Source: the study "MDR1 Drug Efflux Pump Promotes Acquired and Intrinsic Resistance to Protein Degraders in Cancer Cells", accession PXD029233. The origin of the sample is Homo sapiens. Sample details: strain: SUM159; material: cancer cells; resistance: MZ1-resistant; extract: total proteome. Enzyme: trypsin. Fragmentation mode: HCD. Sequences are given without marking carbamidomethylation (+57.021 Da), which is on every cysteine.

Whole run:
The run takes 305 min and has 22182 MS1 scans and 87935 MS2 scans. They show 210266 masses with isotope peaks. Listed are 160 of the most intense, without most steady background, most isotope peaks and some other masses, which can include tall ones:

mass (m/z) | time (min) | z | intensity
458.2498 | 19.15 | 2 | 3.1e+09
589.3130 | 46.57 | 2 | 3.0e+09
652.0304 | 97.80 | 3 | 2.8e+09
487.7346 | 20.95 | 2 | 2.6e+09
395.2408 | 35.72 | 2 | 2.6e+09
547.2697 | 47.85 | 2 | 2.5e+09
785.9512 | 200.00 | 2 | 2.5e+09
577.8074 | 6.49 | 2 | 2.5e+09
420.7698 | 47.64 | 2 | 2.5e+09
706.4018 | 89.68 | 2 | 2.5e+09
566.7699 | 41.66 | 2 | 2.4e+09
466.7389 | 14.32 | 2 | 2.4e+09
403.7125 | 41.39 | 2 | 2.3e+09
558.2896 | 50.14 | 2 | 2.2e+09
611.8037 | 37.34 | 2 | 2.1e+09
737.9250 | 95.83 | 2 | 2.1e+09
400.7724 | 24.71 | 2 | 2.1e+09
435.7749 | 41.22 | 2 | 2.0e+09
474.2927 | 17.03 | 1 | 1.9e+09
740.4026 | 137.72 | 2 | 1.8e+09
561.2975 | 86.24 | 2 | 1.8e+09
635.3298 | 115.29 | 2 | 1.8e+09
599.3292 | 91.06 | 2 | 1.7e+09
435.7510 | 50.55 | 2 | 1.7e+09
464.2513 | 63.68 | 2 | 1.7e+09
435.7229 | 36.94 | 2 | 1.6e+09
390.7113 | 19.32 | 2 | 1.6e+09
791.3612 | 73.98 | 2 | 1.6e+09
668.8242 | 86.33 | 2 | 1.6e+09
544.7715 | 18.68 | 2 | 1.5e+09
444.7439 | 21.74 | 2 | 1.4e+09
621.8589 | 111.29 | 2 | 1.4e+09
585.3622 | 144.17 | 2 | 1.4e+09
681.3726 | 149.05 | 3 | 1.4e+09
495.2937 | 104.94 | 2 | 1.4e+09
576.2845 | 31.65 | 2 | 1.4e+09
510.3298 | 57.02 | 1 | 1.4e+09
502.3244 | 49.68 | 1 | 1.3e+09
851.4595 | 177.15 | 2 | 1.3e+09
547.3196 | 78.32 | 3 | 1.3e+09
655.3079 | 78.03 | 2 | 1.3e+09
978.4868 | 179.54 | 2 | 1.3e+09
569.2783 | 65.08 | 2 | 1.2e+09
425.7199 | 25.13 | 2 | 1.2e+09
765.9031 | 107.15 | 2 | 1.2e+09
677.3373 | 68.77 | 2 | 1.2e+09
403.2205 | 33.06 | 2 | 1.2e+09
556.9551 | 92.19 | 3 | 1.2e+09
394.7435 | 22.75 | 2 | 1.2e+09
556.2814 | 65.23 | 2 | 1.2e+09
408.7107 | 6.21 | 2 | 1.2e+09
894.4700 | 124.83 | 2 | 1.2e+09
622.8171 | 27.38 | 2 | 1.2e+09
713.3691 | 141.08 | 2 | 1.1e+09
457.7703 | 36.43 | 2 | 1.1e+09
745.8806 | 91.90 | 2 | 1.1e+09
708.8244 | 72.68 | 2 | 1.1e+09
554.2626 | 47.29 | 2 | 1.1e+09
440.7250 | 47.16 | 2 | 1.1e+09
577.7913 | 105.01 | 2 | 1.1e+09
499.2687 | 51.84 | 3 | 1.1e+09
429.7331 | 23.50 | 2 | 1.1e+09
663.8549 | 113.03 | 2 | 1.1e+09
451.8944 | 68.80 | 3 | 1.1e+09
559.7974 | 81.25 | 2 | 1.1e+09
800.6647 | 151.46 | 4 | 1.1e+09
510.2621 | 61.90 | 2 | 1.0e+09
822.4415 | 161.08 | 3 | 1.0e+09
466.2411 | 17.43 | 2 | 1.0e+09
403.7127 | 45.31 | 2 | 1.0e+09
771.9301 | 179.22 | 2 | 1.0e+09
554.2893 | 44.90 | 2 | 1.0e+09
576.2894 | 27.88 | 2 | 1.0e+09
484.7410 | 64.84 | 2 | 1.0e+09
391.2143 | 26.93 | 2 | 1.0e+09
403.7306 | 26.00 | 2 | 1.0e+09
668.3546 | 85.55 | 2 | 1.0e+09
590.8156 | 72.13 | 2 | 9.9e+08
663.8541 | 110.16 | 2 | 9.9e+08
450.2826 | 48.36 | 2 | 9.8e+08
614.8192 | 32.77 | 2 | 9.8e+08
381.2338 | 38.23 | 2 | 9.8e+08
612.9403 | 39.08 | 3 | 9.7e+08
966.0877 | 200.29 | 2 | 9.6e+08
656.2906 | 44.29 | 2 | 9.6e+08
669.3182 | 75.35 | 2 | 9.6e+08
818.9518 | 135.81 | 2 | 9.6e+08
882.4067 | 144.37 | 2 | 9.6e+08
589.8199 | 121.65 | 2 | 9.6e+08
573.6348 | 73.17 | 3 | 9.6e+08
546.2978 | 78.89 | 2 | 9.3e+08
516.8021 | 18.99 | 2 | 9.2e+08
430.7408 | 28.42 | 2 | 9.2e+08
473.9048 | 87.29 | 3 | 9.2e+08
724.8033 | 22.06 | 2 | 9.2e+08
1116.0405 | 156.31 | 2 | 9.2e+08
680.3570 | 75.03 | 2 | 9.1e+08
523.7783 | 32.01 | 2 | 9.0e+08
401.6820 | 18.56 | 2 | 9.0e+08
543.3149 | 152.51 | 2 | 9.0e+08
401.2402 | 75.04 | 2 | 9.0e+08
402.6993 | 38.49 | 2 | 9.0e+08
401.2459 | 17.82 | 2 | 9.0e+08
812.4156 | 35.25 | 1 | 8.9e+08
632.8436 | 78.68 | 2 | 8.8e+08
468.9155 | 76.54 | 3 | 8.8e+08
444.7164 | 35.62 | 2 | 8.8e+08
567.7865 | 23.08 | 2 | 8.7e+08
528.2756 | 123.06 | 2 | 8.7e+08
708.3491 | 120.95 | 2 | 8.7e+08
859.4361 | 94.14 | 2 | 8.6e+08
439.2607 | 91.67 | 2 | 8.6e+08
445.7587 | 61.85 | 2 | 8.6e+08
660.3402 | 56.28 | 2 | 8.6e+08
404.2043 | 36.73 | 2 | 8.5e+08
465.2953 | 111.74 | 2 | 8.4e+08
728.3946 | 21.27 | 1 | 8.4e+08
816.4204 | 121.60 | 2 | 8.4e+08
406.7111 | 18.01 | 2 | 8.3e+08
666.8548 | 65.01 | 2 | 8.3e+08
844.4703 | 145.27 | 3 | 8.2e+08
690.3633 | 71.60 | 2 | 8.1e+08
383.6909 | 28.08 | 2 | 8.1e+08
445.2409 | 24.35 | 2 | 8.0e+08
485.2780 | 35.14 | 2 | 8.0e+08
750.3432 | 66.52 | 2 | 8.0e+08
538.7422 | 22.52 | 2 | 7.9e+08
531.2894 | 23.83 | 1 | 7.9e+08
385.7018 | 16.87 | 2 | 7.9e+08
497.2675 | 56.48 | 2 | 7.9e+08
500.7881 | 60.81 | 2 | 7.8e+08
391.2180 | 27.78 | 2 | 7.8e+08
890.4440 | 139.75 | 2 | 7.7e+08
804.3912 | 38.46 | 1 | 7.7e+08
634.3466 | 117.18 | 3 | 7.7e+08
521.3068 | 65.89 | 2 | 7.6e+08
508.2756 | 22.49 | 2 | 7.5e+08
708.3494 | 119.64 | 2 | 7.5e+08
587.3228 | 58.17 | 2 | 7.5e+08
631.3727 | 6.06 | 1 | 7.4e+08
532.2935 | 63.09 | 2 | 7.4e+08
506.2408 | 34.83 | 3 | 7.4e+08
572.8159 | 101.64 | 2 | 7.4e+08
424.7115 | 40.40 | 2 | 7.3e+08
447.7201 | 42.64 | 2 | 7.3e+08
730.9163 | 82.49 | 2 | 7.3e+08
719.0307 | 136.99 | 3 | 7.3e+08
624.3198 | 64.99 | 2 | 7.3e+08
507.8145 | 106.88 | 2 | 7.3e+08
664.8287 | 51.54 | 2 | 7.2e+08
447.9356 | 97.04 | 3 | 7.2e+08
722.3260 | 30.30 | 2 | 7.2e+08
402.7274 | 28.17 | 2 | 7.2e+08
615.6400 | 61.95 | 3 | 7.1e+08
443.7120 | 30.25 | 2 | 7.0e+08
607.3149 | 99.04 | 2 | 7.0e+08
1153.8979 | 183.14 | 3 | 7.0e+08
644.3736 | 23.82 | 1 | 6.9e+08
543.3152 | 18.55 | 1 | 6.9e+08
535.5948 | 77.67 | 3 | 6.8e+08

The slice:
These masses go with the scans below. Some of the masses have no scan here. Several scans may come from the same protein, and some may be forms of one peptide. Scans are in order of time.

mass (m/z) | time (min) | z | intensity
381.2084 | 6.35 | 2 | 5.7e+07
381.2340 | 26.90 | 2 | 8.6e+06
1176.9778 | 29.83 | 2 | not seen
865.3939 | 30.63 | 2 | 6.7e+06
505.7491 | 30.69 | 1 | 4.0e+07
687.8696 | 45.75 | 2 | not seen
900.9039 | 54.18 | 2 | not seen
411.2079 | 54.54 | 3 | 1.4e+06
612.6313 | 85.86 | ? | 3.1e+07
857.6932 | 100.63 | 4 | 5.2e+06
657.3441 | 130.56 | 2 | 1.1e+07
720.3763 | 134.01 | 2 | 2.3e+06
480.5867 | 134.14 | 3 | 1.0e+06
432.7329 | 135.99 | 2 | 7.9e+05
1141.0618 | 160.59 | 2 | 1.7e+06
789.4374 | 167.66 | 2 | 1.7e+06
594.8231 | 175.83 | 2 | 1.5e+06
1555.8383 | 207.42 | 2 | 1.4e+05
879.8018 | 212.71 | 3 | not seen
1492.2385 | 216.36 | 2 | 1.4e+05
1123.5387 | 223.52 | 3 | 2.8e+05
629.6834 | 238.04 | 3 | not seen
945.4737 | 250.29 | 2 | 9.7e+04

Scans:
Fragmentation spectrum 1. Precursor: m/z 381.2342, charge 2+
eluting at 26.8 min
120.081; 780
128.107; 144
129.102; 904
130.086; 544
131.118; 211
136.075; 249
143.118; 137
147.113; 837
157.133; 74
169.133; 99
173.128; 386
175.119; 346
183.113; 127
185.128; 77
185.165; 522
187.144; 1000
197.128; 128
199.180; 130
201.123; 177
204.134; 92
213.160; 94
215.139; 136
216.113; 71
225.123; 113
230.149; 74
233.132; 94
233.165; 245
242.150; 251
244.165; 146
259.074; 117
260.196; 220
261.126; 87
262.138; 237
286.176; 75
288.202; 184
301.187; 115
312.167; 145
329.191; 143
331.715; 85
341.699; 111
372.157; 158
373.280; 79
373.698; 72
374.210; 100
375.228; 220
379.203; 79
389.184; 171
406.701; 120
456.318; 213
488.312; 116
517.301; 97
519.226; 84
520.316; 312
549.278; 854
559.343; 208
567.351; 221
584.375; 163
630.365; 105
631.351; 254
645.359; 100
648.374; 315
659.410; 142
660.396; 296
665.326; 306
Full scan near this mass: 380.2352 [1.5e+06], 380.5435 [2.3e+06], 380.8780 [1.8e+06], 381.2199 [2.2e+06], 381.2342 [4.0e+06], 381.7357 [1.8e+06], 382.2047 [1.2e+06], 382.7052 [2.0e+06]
Peak annotations:
- y1 +K, 147.113
- y2 +L, 260.196
- y4 +YP, 520.316
- b2 +AI, 185.128
- b3 +G, 242.150
- y1-H2O, 129.102
- y1-NH3, 130.086
- a2, 157.133
- imm Y, 136.075
Leading candidate: AIGYPLK
Reliability: fair, 65%
Source protein: Myb/SANT-like DNA-binding domain-containing protein 2 (MSANTD2, Q6P1R3), if the peptide is right

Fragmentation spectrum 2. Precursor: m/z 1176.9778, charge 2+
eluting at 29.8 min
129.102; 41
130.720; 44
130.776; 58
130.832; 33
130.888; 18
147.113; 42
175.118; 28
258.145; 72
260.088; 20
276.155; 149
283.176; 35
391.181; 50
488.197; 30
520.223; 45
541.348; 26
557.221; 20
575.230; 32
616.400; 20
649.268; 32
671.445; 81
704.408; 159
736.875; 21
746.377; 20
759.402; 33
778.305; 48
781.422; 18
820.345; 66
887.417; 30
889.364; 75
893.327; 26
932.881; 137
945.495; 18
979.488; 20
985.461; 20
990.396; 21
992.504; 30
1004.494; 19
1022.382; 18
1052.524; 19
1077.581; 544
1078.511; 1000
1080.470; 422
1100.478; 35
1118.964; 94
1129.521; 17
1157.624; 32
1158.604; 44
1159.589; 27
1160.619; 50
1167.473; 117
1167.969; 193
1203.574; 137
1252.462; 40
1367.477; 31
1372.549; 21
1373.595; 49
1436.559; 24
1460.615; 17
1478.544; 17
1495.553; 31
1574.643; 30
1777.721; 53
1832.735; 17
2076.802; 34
Peak annotations:
- y1 +K, 147.113
- y2 +E, 276.155
- y3 +D, 391.181
- y4 +E, 520.223
- y5 +E, 649.268
- y6 +E, 778.305
- y7 +D, 893.327
- y8 +E, 1022.382
- y10 +TE, 1252.462
- y12 +QD, 1495.553
- y15 +PGK, 1777.721
- y15++, 889.364
- y16++ +S, 932.881
- y17++ +D, 990.396
- y20++ +GSL, 1118.964
- b3 +N[Deamidated]GS, 260.088
- b5 +LD, 488.197
- b6 +S, 575.230
- b10, 985.461
- b11 +D, 1100.478
- b15, 1574.643
- b17 +EE, 1832.735
- b19 +ED, 2076.802
- y1-H2O, 129.102
- y2-H2O, 258.145
- b6-H2O, 557.221
- precursor-H2O++, 1167.473
- precursor-NH3++, 1167.969
- internal PGK, 283.176
Leading candidate: N[Deamidated]GSLDSPGKQDTEEDEEEDEK with an M+1 precursor
Reliability: good, 90%
Source protein: Nuclear migration protein nudC (NUDC, Q9Y266)

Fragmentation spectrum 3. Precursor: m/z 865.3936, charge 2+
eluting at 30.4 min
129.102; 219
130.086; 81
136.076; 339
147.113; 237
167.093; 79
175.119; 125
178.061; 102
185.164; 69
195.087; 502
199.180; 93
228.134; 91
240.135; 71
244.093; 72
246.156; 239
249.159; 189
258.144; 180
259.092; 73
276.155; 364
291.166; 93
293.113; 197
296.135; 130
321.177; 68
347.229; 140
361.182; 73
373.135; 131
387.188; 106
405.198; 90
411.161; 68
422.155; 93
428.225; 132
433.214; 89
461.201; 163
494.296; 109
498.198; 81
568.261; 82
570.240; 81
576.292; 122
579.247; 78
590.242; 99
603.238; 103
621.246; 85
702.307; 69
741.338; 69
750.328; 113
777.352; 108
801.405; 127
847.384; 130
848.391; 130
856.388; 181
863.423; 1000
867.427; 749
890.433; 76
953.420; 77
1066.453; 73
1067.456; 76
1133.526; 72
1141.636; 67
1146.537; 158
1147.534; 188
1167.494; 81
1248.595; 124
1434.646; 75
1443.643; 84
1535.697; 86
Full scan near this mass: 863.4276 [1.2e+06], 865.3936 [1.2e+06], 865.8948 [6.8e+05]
Peak annotations:
- y1 +K, 147.113
- y3 +SG, 291.166
- y4 +H, 428.225
- y7 +SFD, 777.352
- y8 +I, 890.433
- y10 +QD, 1133.526
- y13 +DSV, 1434.646
- y14 +T, 1535.697
- b2 +GH, 195.087
- b3 +T, 296.135
- b4 +D, 411.161
- b5 +S, 498.198
- y1-H2O, 129.102
- y1-NH3, 130.086
- b6-H2O, 579.247
- a2, 167.093
- precursor-H2O++, 856.388
Leading candidate: GHTDSVQDISFDHSGK
Reliability: firm, 99%
Source protein: Platelet-activating factor acetylhydrolase IB subunit beta (PAFAH1B1, P43034)

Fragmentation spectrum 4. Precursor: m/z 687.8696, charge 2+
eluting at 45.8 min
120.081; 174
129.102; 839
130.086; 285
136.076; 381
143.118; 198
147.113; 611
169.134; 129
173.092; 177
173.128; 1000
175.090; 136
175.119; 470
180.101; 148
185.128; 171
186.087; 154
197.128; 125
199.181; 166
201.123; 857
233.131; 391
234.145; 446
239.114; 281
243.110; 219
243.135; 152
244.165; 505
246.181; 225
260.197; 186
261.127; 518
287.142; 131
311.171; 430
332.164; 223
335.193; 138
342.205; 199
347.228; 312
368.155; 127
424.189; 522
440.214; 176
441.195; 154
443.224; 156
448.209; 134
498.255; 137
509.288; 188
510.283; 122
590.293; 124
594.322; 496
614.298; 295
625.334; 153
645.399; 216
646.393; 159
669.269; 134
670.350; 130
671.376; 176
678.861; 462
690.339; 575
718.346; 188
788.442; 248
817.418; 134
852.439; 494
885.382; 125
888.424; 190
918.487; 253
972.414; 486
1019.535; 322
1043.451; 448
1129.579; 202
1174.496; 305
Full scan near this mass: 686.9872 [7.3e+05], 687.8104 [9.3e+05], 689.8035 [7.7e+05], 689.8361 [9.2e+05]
Peak annotations:
- y1 +K, 147.113
- y2 +S, 234.145
- y3 +I, 347.228
- y9, 918.487
- y10 +T, 1019.535
- b2 +QG, 186.087
- b3 +G, 243.110
- y1-H2O, 129.102
- y1-NH3, 130.086
- b5-NH3, 440.214
- precursor-H2O++, 678.861
Leading candidate: QGGITSDQAAVISK
Reliability: firm, 99%
Source protein: COMM domain-containing protein 1 (COMMD1, Q8N668)

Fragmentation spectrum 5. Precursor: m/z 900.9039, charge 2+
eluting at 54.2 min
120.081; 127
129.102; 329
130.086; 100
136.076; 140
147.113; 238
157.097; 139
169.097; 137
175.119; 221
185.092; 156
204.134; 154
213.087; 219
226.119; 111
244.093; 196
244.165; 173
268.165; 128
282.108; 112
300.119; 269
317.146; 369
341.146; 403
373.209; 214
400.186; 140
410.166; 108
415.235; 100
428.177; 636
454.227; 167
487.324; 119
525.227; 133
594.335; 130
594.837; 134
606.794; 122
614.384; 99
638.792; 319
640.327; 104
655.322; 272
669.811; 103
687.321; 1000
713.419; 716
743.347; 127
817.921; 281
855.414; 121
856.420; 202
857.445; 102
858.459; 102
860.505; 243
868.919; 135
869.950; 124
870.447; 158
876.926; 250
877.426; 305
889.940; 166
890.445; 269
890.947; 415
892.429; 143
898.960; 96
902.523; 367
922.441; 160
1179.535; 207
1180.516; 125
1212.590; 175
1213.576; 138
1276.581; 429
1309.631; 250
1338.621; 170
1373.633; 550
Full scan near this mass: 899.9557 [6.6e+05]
Peak annotations:
- y1 +K, 147.113
- y2 +G, 204.134
- y8, 922.441
- y10 +PC, 1179.535
- y11 +P, 1276.581
- y11++, 638.792
- y12 +P, 1373.633
- y12++, 687.321
- b2 +SP, 185.092
- b3 +D, 300.119
- b4 +Q, 428.177
- b5 +P, 525.227
- y1-H2O, 129.102
- y1-NH3, 130.086
- y11-CH4SO, 1212.590
- y11-CH4SO++, 606.794
- y12-CH4SO, 1309.631
- y12-CH4SO++, 655.322
- b3-H2O, 282.108
- b4-H2O, 410.166
- a2, 157.097
- internal PDQ, 341.146
- imm F, 120.081
Leading candidate: SPDQPPPCPQFM[Oxidation]AQGK
Reliability: firm, 99%
Source protein: Isoform Gamma of Paxillin (PXN, P49023-3)

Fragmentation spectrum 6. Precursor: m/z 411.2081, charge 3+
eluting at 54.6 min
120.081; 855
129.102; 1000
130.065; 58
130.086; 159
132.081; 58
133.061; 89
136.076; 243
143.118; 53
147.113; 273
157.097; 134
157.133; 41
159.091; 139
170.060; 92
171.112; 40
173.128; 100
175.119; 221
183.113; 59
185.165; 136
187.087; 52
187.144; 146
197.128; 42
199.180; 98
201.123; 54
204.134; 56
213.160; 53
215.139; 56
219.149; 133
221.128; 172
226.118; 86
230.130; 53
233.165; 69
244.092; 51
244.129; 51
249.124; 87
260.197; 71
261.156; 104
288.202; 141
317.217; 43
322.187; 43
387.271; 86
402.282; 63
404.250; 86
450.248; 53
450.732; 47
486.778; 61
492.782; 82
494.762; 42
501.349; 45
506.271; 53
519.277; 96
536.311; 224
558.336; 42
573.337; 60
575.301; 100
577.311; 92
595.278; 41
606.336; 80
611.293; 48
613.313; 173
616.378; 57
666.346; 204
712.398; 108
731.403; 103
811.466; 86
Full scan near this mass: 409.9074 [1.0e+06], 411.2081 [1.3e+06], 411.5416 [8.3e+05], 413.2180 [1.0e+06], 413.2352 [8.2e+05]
Peak annotations:
- y1 +K, 147.113
- y3 +VR, 402.282
- y4 +V, 501.349
- y5 +D, 616.378
- y6 +D, 731.403
- y8++ +AW, 494.762
- b2 +DQ, 244.092
- y1-H2O, 129.102
- y1-NH3, 130.086
- y7-NH3++, 450.732
- imm W, 159.091
Leading candidate: DQAWDDVVRK
Reliability: good, 90%
Source protein: U3 small nucleolar ribonucleoprotein protein MPP10 (MPHOSPH10, O00566)

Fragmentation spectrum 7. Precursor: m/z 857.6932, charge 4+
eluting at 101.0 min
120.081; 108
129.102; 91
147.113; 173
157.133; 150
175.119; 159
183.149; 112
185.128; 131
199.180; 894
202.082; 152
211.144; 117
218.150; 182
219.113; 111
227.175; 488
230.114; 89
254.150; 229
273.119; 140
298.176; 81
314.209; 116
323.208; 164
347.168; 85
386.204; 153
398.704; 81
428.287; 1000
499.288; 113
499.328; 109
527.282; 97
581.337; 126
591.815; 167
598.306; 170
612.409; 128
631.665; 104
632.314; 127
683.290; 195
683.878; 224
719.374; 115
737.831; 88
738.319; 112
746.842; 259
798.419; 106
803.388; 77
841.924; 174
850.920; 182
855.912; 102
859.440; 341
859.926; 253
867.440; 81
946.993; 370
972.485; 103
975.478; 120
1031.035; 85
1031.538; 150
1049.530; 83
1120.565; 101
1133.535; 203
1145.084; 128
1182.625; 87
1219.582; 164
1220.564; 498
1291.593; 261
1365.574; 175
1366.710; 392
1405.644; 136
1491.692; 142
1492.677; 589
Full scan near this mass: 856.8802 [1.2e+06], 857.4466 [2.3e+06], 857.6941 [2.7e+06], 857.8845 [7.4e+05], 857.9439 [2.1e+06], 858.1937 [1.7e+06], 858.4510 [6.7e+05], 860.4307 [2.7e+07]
Peak annotations:
- y1 +R, 175.119
- y6, 598.306
- y8 +SL, 798.419
- y10 +SS, 972.485
- y12 +PL, 1182.625
- y12++, 591.815
- y14 +PS, 1366.710
- y15++ +A, 719.374
- y18++ +SSA, 841.924
- y20++ +PL, 946.993
- y20+++, 631.665
- y26++, 1145.084
- b24++, 1031.035
- y9-H2O, 867.440
- b3-H2O, 254.150
- internal SAA, 230.114
- internal SLP, 298.176
- internal PPK, 323.208
- internal PLSSAA, 527.282
- b24++ M+1, 1031.538
Leading candidate: ASLPPKPGTM[Oxidation]AAGGGGPAPLSSAAPSPLSSSLGTAGHR with an M+1 precursor
Reliability: good, 85%
Source protein: SH3 domain-containing kinase-binding protein 1 (SH3KBP1, Q96B97)

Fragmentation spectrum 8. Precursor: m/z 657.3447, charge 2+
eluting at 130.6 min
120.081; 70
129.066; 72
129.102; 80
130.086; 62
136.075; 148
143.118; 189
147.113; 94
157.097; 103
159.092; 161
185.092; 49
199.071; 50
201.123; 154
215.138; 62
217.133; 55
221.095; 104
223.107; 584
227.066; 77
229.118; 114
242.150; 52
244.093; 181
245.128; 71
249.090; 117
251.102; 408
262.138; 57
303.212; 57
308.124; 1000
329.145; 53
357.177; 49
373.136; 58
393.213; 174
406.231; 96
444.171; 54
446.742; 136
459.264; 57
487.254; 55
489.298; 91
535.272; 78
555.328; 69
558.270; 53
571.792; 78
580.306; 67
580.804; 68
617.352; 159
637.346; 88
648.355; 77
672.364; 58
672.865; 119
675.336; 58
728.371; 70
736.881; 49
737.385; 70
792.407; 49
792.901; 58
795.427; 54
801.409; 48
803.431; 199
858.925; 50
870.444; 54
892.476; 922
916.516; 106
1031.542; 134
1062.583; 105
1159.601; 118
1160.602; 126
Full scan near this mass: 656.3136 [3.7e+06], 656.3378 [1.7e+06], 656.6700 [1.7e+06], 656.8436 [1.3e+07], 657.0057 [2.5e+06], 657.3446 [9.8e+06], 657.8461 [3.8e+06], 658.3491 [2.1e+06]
Peak annotations: -
Leading candidate: no reliable match

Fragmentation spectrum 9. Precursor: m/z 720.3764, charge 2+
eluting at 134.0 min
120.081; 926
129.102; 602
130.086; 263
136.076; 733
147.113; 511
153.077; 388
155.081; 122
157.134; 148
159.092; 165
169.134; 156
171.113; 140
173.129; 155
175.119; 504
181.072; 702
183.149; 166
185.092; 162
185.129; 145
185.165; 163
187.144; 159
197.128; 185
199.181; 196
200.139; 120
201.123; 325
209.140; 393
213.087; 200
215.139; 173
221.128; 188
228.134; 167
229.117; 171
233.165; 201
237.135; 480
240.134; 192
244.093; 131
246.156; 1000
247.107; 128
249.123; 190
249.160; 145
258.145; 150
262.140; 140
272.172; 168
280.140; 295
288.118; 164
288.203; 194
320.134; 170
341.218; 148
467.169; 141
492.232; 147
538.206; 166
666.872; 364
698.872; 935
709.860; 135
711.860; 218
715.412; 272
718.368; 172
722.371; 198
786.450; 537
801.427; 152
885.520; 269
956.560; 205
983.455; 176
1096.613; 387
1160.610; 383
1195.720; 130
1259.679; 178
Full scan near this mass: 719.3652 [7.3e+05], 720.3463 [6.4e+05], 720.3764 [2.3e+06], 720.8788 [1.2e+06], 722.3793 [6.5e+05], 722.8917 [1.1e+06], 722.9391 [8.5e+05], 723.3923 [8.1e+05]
Peak annotations:
- y1 +R, 175.119
- y2 +A, 246.156
- y7, 715.412
- y8 +A, 786.450
- y9 +V, 885.520
- y10 +A, 956.560
- y12 +GM[Oxidation], 1160.610
- y13 +V, 1259.679
- b1 +[Carbamyl]-H, 181.072
- b2 +V, 280.140
- y12-CH4SO, 1096.613
- b8-CH4SO, 718.368
- a1, 153.077
- precursor-NH3++, 711.860
- internal VAG, 228.134
- internal VAGL, 341.218
Leading candidate: [Carbamyl]-HVGM[Oxidation]AVAGLLADAR
Reliability: good, 85%
Source protein: Proteasome subunit alpha type-3 (PSMA3, P25788)

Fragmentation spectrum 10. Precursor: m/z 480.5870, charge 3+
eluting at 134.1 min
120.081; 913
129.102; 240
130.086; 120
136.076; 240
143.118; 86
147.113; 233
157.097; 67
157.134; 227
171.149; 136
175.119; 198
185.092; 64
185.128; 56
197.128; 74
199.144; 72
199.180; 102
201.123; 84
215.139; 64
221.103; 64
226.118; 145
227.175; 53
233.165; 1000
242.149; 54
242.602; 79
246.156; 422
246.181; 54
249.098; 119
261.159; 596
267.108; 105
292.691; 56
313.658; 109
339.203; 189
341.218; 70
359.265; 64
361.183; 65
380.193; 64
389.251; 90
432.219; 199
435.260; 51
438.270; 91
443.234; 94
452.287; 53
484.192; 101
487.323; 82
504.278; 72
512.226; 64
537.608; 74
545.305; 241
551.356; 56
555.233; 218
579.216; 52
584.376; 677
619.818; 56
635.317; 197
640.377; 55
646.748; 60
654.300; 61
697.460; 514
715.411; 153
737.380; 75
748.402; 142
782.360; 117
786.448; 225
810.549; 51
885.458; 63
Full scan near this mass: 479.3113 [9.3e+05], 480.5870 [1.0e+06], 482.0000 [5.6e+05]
Same neutral mass as scan 9, in a different charge state and at about the same time. Shared peaks include that scan's y1, y2, y7 and y8.
Peak annotations:
- y1 +R, 175.119
- y2 +A, 246.156
- y3 +D, 361.183
- y4 +A, 432.219
- y5 +L, 545.305
- y7 +GL, 715.411
- y8 +A, 786.448
- b4, 484.192
- b4++, 242.602
- b5 +A, 555.233
- b6 +V, 654.300
- b8 +AG, 782.360
- y6-H2O, 640.377
- internal AVA, 242.149
- internal VAGL, 341.218
Leading candidate: [Carbamyl]-HVGM[Oxidation]AVAGLLADAR
Reliability: good, 85%
Source protein: Proteasome subunit alpha type-3 (PSMA3, P25788)

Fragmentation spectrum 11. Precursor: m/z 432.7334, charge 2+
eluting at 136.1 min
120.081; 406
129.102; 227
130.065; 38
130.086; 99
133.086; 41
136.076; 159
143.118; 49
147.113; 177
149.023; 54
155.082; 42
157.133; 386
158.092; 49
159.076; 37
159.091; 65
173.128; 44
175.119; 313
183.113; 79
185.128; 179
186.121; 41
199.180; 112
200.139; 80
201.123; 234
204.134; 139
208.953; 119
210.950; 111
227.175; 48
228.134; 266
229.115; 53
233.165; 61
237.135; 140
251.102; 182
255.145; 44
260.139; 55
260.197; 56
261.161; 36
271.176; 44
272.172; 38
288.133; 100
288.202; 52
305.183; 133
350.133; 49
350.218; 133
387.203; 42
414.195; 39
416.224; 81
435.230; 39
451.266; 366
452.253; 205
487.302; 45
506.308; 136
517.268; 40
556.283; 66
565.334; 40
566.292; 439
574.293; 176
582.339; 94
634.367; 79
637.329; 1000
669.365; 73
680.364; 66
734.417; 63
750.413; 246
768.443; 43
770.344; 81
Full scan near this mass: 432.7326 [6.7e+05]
Peak annotations:
- y1 +R, 175.119
- y2 +L, 288.202
- y3 +Y, 451.266
- y4 +D, 566.292
- y5 +A, 637.329
- y6 +I, 750.413
- b2 +[Carbamyl]-AI, 228.134
- b4 +AD, 414.195
- y1-NH3, 158.092
- a2, 200.139
- a3, 271.176
- internal ADY, 350.133
- imm Y, 136.076
Leading candidate: [Carbamyl]-AIADYLR
Reliability: fair, 75%
Close rivals: [Carbamyl]-ALADYIR - speculative, 15%
Source protein: Platelet-activating factor acetylhydrolase IB subunit beta (PAFAH1B1, P43034) (or a close relative)

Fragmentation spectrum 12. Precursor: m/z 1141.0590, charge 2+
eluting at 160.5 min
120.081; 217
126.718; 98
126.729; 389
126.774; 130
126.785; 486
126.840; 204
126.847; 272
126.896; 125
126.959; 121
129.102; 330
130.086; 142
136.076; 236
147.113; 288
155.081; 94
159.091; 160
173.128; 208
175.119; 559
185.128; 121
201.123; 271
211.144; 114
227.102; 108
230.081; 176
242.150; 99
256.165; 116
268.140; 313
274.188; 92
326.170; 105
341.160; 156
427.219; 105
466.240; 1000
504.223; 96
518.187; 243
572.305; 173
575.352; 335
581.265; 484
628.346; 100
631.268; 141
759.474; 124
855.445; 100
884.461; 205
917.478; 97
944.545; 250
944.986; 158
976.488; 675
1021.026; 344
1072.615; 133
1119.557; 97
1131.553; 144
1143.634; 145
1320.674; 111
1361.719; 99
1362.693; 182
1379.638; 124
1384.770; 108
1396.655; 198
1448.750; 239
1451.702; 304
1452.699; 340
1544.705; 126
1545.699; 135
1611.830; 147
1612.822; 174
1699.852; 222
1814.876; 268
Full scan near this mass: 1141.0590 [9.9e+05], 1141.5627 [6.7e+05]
Peak annotations:
- y1 +R, 175.119
- y2 +V, 274.188
- y5 +STL, 575.352
- y7 +AI, 759.474
- y9 +GQ, 944.545
- y10 +Q, 1072.615
- y13 +AM[Oxidation]A, 1361.719
- y14 +S, 1448.750
- y15 +Y, 1611.830
- y18++ +PGW, 976.488
- b2 +SL, 201.123
- b4 +EP, 427.219
- a2, 173.128
- internal PGW, 341.160
- internal PGWY, 504.223
- imm Y, 136.076
- imm W, 159.091
- y15 M+1, 1612.822
Leading candidate: SLEPGWYSAM[Oxidation]AQGQAISTLVR
Reliability: good, 90%
Source protein: D-glucuronyl C5-epimerase (GLCE, O94923)

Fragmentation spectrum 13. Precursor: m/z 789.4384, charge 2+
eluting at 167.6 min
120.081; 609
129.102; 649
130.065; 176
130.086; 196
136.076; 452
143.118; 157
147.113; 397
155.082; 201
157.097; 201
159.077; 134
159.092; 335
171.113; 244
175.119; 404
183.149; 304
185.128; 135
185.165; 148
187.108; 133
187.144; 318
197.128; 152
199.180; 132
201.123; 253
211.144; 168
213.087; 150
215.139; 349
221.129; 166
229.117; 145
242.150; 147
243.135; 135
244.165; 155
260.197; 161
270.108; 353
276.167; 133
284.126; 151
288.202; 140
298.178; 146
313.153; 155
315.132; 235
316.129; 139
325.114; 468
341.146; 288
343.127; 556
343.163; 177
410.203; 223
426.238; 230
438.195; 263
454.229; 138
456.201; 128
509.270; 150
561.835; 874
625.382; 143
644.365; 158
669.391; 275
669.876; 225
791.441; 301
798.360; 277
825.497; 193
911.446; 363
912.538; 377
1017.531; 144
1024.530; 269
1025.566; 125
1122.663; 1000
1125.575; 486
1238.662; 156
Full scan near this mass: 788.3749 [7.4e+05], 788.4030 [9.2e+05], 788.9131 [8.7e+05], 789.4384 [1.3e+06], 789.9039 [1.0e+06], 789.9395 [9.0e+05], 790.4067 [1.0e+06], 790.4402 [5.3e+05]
Peak annotations:
- y1 +R, 175.119
- y2 +L, 288.202
- y5 +THV, 625.382
- y7 +SL, 825.497
- y8 +S, 912.538
- y10 +PL, 1122.663
- y10++, 561.835
- b4, 343.127
- b5 +L, 456.201
- b4-H2O, 325.114
- b5-H2O, 438.195
- a4, 315.132
- internal SLP, 298.178
Leading candidate: [Gln->pyro-Glu]-QSGSLPLSSLTHVLR
Reliability: firm, 99%
Source protein: Origin recognition complex subunit 2 (ORC2, Q13416)
Apparently also in the isolation window: GPDALTLLEYTETR, 2+, precursor 789.91. Ions: b2 155.082, b3 270.108, y2 276.167, b4 341.146, b5 454.229, y6 798.360, y7 911.446, y8 1024.530, y9 1125.575, y10 1238.662

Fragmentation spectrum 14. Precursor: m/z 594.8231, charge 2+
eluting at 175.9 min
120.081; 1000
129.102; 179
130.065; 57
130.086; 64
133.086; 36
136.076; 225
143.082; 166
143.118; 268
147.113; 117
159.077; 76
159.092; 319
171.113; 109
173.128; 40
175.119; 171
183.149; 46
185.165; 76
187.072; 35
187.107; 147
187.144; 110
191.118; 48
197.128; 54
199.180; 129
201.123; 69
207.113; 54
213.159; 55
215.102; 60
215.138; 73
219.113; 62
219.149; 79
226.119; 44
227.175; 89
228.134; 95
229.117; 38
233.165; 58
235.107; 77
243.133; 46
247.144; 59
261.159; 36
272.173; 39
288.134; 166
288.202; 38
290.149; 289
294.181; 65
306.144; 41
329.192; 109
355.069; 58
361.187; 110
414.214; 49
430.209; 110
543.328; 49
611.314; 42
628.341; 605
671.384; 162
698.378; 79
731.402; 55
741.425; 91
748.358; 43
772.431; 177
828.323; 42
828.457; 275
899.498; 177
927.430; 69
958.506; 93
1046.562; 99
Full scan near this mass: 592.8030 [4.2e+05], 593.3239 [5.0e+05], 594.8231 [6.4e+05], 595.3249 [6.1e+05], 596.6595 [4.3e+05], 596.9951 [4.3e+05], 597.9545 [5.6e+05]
Peak annotations:
- y1 +R, 175.119
- y5, 628.341
- y6 +L, 741.425
- y7 +S, 828.457
- y8 +A, 899.498
- y9 +F, 1046.562
- b1 +[Carbamyl]-V, 143.082
- b2 +F, 290.149
- b3 +A, 361.187
- y5-NH3, 611.314
- b4-H2O, 430.209
- internal AS, 159.077
- internal SL-CO, 173.128
- internal FA-CO, 191.118
- internal SL, 201.123
- internal FA, 219.113
- internal PQ, 226.119
- internal QV, 228.134
- internal VE, 229.117
- internal FAS-H2O, 288.134
- internal FAS, 306.144
- imm F, 120.081
Leading candidate: [Carbamyl]-VFASLPQVER
Reliability: good, 85%
Source protein: WD repeat-containing protein 1 (WDR1, O75083)

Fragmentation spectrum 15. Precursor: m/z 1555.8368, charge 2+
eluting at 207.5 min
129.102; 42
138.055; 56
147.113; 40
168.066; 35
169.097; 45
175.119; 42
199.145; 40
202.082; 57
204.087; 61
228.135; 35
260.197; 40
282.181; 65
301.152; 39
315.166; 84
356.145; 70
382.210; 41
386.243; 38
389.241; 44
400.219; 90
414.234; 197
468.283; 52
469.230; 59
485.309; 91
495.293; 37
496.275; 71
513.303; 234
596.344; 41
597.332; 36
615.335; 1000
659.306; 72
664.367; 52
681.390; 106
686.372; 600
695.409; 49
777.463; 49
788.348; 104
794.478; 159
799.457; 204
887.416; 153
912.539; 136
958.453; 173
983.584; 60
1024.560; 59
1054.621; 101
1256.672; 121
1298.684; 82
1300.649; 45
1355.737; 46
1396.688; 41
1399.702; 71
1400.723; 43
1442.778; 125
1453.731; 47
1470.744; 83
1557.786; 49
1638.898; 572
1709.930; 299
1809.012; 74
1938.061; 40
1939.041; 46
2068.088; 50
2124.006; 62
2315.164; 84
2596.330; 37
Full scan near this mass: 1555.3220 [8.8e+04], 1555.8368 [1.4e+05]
Peak annotations:
- y1 +K, 147.113
- y2 +I, 260.197
- y3 +E, 389.241
- y5 +PE, 615.335
- y6 +A, 686.372
- y7 +L, 799.457
- y8 +L, 912.539
- y9 +A, 983.584
- y10 +A, 1054.621
- y12 +SD, 1256.672
- y13 +V, 1355.737
- y14 +S, 1442.778
- y16 +PV, 1638.898
- y17 +A, 1709.930
- y18 +V, 1809.012
- y19 +E, 1938.061
- y22 +TM[Oxidation]E, 2315.164
- y25 +PAI, 2596.330
- y25++, 1298.684
- b2 +VV, 199.145
- b4 +SN, 400.219
- b5 +L, 513.303
- b7 +PA, 681.390
- b8 +I, 794.478
- b12, 1300.649
- b13 +V, 1399.702
- b14 +A, 1470.744
- y1-H2O, 129.102
- y5-H2O, 597.332
- b4-H2O, 382.210
- b5-H2O, 495.293
- b5-NH3, 496.275
- b7-NH3, 664.367
- b8-NH3, 777.463
- b10-H2O, 1024.560
- b14-NH3, 1453.731
- a5, 485.309
- internal PA, 169.097
- internal SN, 202.082
- internal NL, 228.135
- internal LPA, 282.181
- internal VSN, 301.152
- internal SNL, 315.166
- internal PEE, 356.145
- internal VSNL, 414.234
- internal PEEI, 469.230
- internal PAITM[Oxidation]E, 659.306
Leading candidate: VVSNLPAITM[Oxidation]EEVAPVSVSDAALLAPEEIK with an M+2 precursor
Reliability: firm, 99%
Source protein: U3 small nucleolar ribonucleoprotein protein MPP10 (MPHOSPH10, O00566)

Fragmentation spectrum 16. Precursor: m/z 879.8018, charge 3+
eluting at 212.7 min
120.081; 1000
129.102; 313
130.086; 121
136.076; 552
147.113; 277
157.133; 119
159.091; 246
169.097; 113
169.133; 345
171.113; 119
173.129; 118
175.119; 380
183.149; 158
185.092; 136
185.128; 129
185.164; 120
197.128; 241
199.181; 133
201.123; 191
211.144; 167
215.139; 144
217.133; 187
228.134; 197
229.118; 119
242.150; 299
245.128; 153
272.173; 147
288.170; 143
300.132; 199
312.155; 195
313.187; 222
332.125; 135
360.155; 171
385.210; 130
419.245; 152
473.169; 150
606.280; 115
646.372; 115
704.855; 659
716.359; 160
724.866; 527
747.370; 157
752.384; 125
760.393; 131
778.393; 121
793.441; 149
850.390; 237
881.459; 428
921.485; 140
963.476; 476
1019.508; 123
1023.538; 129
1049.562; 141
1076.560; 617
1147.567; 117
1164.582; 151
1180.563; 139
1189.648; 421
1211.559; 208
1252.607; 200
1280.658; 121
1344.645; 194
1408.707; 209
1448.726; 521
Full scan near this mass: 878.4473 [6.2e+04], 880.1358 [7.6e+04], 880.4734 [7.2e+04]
Peak annotations:
- y1 +K, 147.113
- y6, 752.384
- y9 +GTL, 1023.538
- y11 +DN, 1252.607
- y13 +PV, 1448.726
- y13++, 724.866
- b8, 850.390
- b9 +L, 963.476
- b10 +L, 1076.560
- b11 +I, 1189.648
- y1-H2O, 129.102
- y1-NH3, 130.086
- y13-NH3++, 716.359
- b2-NH3, 169.097
- internal PVD, 312.155
- imm F, 120.081
- imm Y, 136.076
Leading candidate: KGTDGVEYLLIPVDNGTLTDFLEK
Reliability: good, 90%
Source protein: Origin recognition complex subunit 2 (ORC2, Q13416)

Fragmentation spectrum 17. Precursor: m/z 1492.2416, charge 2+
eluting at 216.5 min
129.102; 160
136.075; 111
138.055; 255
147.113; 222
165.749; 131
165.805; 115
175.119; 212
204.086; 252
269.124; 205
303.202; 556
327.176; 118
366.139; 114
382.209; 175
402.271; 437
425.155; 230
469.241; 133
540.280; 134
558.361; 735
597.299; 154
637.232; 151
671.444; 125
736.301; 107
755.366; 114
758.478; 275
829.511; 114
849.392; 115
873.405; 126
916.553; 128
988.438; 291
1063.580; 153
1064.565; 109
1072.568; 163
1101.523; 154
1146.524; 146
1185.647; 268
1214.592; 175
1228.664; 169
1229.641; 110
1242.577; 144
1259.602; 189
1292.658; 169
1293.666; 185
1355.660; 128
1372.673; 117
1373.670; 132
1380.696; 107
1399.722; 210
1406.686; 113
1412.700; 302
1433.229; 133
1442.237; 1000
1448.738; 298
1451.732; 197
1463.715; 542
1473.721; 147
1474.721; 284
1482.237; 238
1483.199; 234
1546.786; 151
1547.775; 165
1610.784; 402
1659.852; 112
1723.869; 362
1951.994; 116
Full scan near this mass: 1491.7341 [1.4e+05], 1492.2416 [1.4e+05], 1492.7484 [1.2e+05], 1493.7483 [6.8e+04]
Peak annotations:
- y1 +K, 147.113
- y3 +GV, 303.202
- y4 +V, 402.271
- y6 +GV, 558.361
- y7 +I, 671.444
- y8 +S, 758.478
- y9 +A, 829.511
- y10 +S, 916.553
- y11 +M[Oxidation], 1063.580
- y13 +ND, 1292.658
- y14 +N, 1406.686
- y15 +G, 1463.715
- y16 +F, 1610.784
- y17 +L, 1723.869
- y19 +DI, 1951.994
- y27++, 1412.700
- b6, 540.280
- b8 +SQ, 755.366
- b12, 1259.602
- b13 +L, 1372.673
- y1-H2O, 129.102
- y15-CH4SO, 1399.722
- y16-CH4SO, 1546.786
- y27-CH4SO++, 1380.696
- b12-NH3, 1242.577
- b13-NH3, 1355.660
- precursor-NH3++, 1483.199
- internal PGN, 269.124
- internal PGNL, 382.209
- internal PGNLS, 469.241
- internal PGNLSQ, 597.299
- y13 M+1, 1293.666
- b13 M+1, 1373.670
Leading candidate: ASPGNLSQFEDILFGNNDM[Oxidation]SASIGVVGVK with an M+1 precursor
Reliability: firm, 99%
Source protein: DNA mismatch repair protein Msh2 (MSH2, P43246)

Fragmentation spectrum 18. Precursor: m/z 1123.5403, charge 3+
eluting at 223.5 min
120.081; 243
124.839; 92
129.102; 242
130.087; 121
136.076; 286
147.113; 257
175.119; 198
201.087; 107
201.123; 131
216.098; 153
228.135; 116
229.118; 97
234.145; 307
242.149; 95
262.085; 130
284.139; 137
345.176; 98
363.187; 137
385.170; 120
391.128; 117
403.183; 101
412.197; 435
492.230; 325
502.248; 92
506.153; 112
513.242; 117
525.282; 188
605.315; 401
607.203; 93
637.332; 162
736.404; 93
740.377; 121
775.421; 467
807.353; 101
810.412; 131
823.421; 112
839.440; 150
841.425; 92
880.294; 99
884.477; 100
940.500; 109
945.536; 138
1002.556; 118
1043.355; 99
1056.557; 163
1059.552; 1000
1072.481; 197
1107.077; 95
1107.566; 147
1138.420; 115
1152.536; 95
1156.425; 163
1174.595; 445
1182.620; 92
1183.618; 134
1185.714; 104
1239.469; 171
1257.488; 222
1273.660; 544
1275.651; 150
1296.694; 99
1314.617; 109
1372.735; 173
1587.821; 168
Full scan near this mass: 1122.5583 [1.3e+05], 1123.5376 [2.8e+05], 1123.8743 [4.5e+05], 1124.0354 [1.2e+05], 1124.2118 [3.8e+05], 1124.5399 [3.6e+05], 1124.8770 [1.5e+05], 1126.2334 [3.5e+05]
Peak annotations:
- y1 +K, 147.113
- y2 +S, 234.145
- y3 +E, 363.187
- y4 +E, 492.230
- y5 +I, 605.315
- y7 +GI, 775.421
- y9 +GI, 945.536
- y10 +G, 1002.556
- y12 +DG, 1174.595
- y13 +V, 1273.660
- y13++, 637.332
- y14 +V, 1372.735
- y16 +SQ, 1587.821
- y20++, 1056.557
- y21++ +T, 1107.077
- b2 +M[Oxidation]N, 262.085
- b3 +E, 391.128
- b4 +D, 506.153
- b5 +T, 607.203
- b8 +GTD, 880.294
- b9 +Y, 1043.355
- b11 +IT, 1257.488
- y1-H2O, 129.102
- y1-NH3, 130.087
- y3-H2O, 345.176
- b10-H2O, 1138.420
- b11-H2O, 1239.469
- internal LS, 201.123
- internal SQ, 216.098
- internal QV, 228.135
- internal QL, 242.149
- internal PW, 284.139
- internal PWQ, 412.197
- internal TPWQ, 513.242
- internal PWQL, 525.282
- internal PWQLSQ, 740.377
- imm Y, 136.076
Leading candidate: M[Oxidation]NEDTGTDYITPWQLSQVVDGGGIGIIEESK
Reliability: firm, 99%
Source protein: Prostaglandin reductase 2 (PTGR2, Q8N8N7)

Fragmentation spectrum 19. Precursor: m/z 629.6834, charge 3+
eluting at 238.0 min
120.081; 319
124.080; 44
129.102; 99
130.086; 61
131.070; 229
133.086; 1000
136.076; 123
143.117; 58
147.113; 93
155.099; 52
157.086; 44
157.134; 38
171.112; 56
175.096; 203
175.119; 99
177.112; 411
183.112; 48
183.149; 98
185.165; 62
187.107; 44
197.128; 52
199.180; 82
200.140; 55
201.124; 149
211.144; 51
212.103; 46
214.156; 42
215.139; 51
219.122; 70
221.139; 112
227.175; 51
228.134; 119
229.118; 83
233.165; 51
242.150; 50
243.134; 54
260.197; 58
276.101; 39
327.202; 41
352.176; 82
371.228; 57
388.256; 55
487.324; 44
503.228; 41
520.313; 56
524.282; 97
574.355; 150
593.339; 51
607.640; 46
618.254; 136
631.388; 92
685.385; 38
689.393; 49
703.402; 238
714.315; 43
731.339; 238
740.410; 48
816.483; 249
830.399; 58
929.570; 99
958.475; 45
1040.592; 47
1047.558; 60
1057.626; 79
Peak annotations:
- y1 +K, 147.113
- y2 +L, 260.197
- y3 +Q, 388.256
- y4 +V, 487.324
- y5 +S, 574.355
- y6 +E, 703.402
- y7 +L, 816.483
- y8 +I, 929.570
- y9 +Q, 1057.626
- b2 +DI, 229.118
- b5 +M[Oxidation]QN, 618.254
- b6 +I, 731.339
- b8 +VQ, 958.475
- y1-H2O, 129.102
- y1-NH3, 130.086
- y3-NH3, 371.228
- y6-H2O, 685.385
- y9-NH3, 1040.592
- y9-H2O++, 520.313
- b6-NH3, 714.315
- a2, 201.124
- internal NIV, 327.202
- internal IM[Oxidation]QN, 503.228
Leading candidate: DIM[Oxidation]QNIVQILESVQLK
Reliability: firm, 99%
Source protein: Myb/SANT-like DNA-binding domain-containing protein 2 (MSANTD2, Q6P1R3)

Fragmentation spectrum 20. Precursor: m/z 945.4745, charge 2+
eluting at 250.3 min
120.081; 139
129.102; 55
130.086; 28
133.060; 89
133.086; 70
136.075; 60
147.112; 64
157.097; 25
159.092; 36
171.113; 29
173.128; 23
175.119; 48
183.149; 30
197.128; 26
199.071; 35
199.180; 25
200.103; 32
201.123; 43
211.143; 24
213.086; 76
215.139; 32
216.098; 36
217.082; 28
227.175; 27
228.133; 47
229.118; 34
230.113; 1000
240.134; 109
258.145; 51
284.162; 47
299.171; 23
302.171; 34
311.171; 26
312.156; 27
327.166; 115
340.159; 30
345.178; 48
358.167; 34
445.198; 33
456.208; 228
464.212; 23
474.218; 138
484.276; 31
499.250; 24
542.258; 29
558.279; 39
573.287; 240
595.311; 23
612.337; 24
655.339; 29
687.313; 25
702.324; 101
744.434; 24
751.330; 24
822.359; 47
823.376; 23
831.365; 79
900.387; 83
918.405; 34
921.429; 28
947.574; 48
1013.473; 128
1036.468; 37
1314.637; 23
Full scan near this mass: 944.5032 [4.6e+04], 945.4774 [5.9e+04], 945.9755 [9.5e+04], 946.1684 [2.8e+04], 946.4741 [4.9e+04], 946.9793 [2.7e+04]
Peak annotations:
- y1 +N, 133.060
- y2 +P, 230.113
- y3 +Q, 358.167
- y4 +S, 445.198
- y5 +I, 558.279
- b2 +[Carbamyl]-TL, 258.145
- b3 +S, 345.178
- b4 +E, 474.218
- b5 +V, 573.287
- b6 +E, 702.324
- b7 +E, 831.365
- b8 +S, 918.405
- y2-NH3, 213.086
- y3-H2O, 340.159
- b2-H2O, 240.134
- b3-H2O, 327.166
- b4-H2O, 456.208
- b8-H2O, 900.387
- b9-H2O, 1013.473
- b12-H2O, 1314.637
- internal LS-CO, 173.128
- internal TL-H2O, 197.128
- internal SE-H2O, 199.071
- internal LI-CO, 199.180
- internal LS, 201.123
- internal TL, 215.139
- internal SQ, 216.098
- internal SE, 217.082
- internal LI, 227.175
- internal EV, 229.118
- internal IST-H2O, 284.162
- internal IST, 302.171
Leading candidate: [Carbamyl]-TLSEVEESISTLISQPN
Reliability: good, 90%
Source protein: COMM domain-containing protein 1 (COMMD1, Q8N668)

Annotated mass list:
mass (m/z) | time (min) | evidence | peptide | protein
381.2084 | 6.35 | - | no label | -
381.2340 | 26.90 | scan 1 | AIGYPLK (uncertain) | MSANTD2, if the peptide is right
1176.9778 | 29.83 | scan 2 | N[Deamidated]GSLDSPGKQDTEEDEEEDEK with an M+1 precursor | NUDC
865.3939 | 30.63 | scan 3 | GHTDSVQDISFDHSGK | PAFAH1B1
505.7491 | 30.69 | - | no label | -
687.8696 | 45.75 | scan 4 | QGGITSDQAAVISK | COMMD1
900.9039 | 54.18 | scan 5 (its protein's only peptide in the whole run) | SPDQPPPCPQFM[Oxidation]AQGK | PXN (rests on one peptide)
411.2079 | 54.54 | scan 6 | DQAWDDVVRK | MPHOSPH10
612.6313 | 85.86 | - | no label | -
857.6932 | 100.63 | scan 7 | ASLPPKPGTM[Oxidation]AAGGGGPAPLSSAAPSPLSSSLGTAGHR with an M+1 precursor | SH3KBP1
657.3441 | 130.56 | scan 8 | no label | -
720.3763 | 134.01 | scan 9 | [Carbamyl]-HVGM[Oxidation]AVAGLLADAR | PSMA3
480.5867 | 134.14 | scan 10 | [Carbamyl]-HVGM[Oxidation]AVAGLLADAR | PSMA3
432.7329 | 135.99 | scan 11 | [Carbamyl]-AIADYLR (I or L uncertain) | PAFAH1B1 (or a close relative)
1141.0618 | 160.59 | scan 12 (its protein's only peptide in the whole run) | SLEPGWYSAM[Oxidation]AQGQAISTLVR | GLCE (rests on one peptide)
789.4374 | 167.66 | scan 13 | [Gln->pyro-Glu]-QSGSLPLSSLTHVLR | ORC2
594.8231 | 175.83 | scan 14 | [Carbamyl]-VFASLPQVER | WDR1
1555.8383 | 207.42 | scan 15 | VVSNLPAITM[Oxidation]EEVAPVSVSDAALLAPEEIK with an M+2 precursor | MPHOSPH10
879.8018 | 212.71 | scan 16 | KGTDGVEYLLIPVDNGTLTDFLEK | ORC2
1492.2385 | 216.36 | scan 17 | ASPGNLSQFEDILFGNNDM[Oxidation]SASIGVVGVK with an M+1 precursor | MSH2
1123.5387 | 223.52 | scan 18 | M[Oxidation]NEDTGTDYITPWQLSQVVDGGGIGIIEESK | PTGR2
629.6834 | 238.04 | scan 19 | DIM[Oxidation]QNIVQILESVQLK | MSANTD2
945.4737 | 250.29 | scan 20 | [Carbamyl]-TLSEVEESISTLISQPN | COMMD1

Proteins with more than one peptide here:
- Scans 3 and 11: 2 peptides of Platelet-activating factor acetylhydrolase IB subunit beta (PAFAH1B1, P43034). These scans cover residues 14-20 and 148-163 of its 410 residues. 1 of the peptides could also come from a close relative.
- Scans 4 and 20: 2 peptides of COMM domain-containing protein 1 (COMMD1, Q8N668). These scans cover residues 83-96 and 174-190 of its 190 residues.
- Scans 6 and 15: 2 peptides of U3 small nucleolar ribonucleoprotein protein MPP10 (MPHOSPH10, O00566). These scans cover residues 435-444 and 526-555 of its 681 residues.
- Scans 13 and 16: 2 peptides of Origin recognition complex subunit 2 (ORC2, Q13416). These scans cover residues 468-482 and 549-572 of its 577 residues.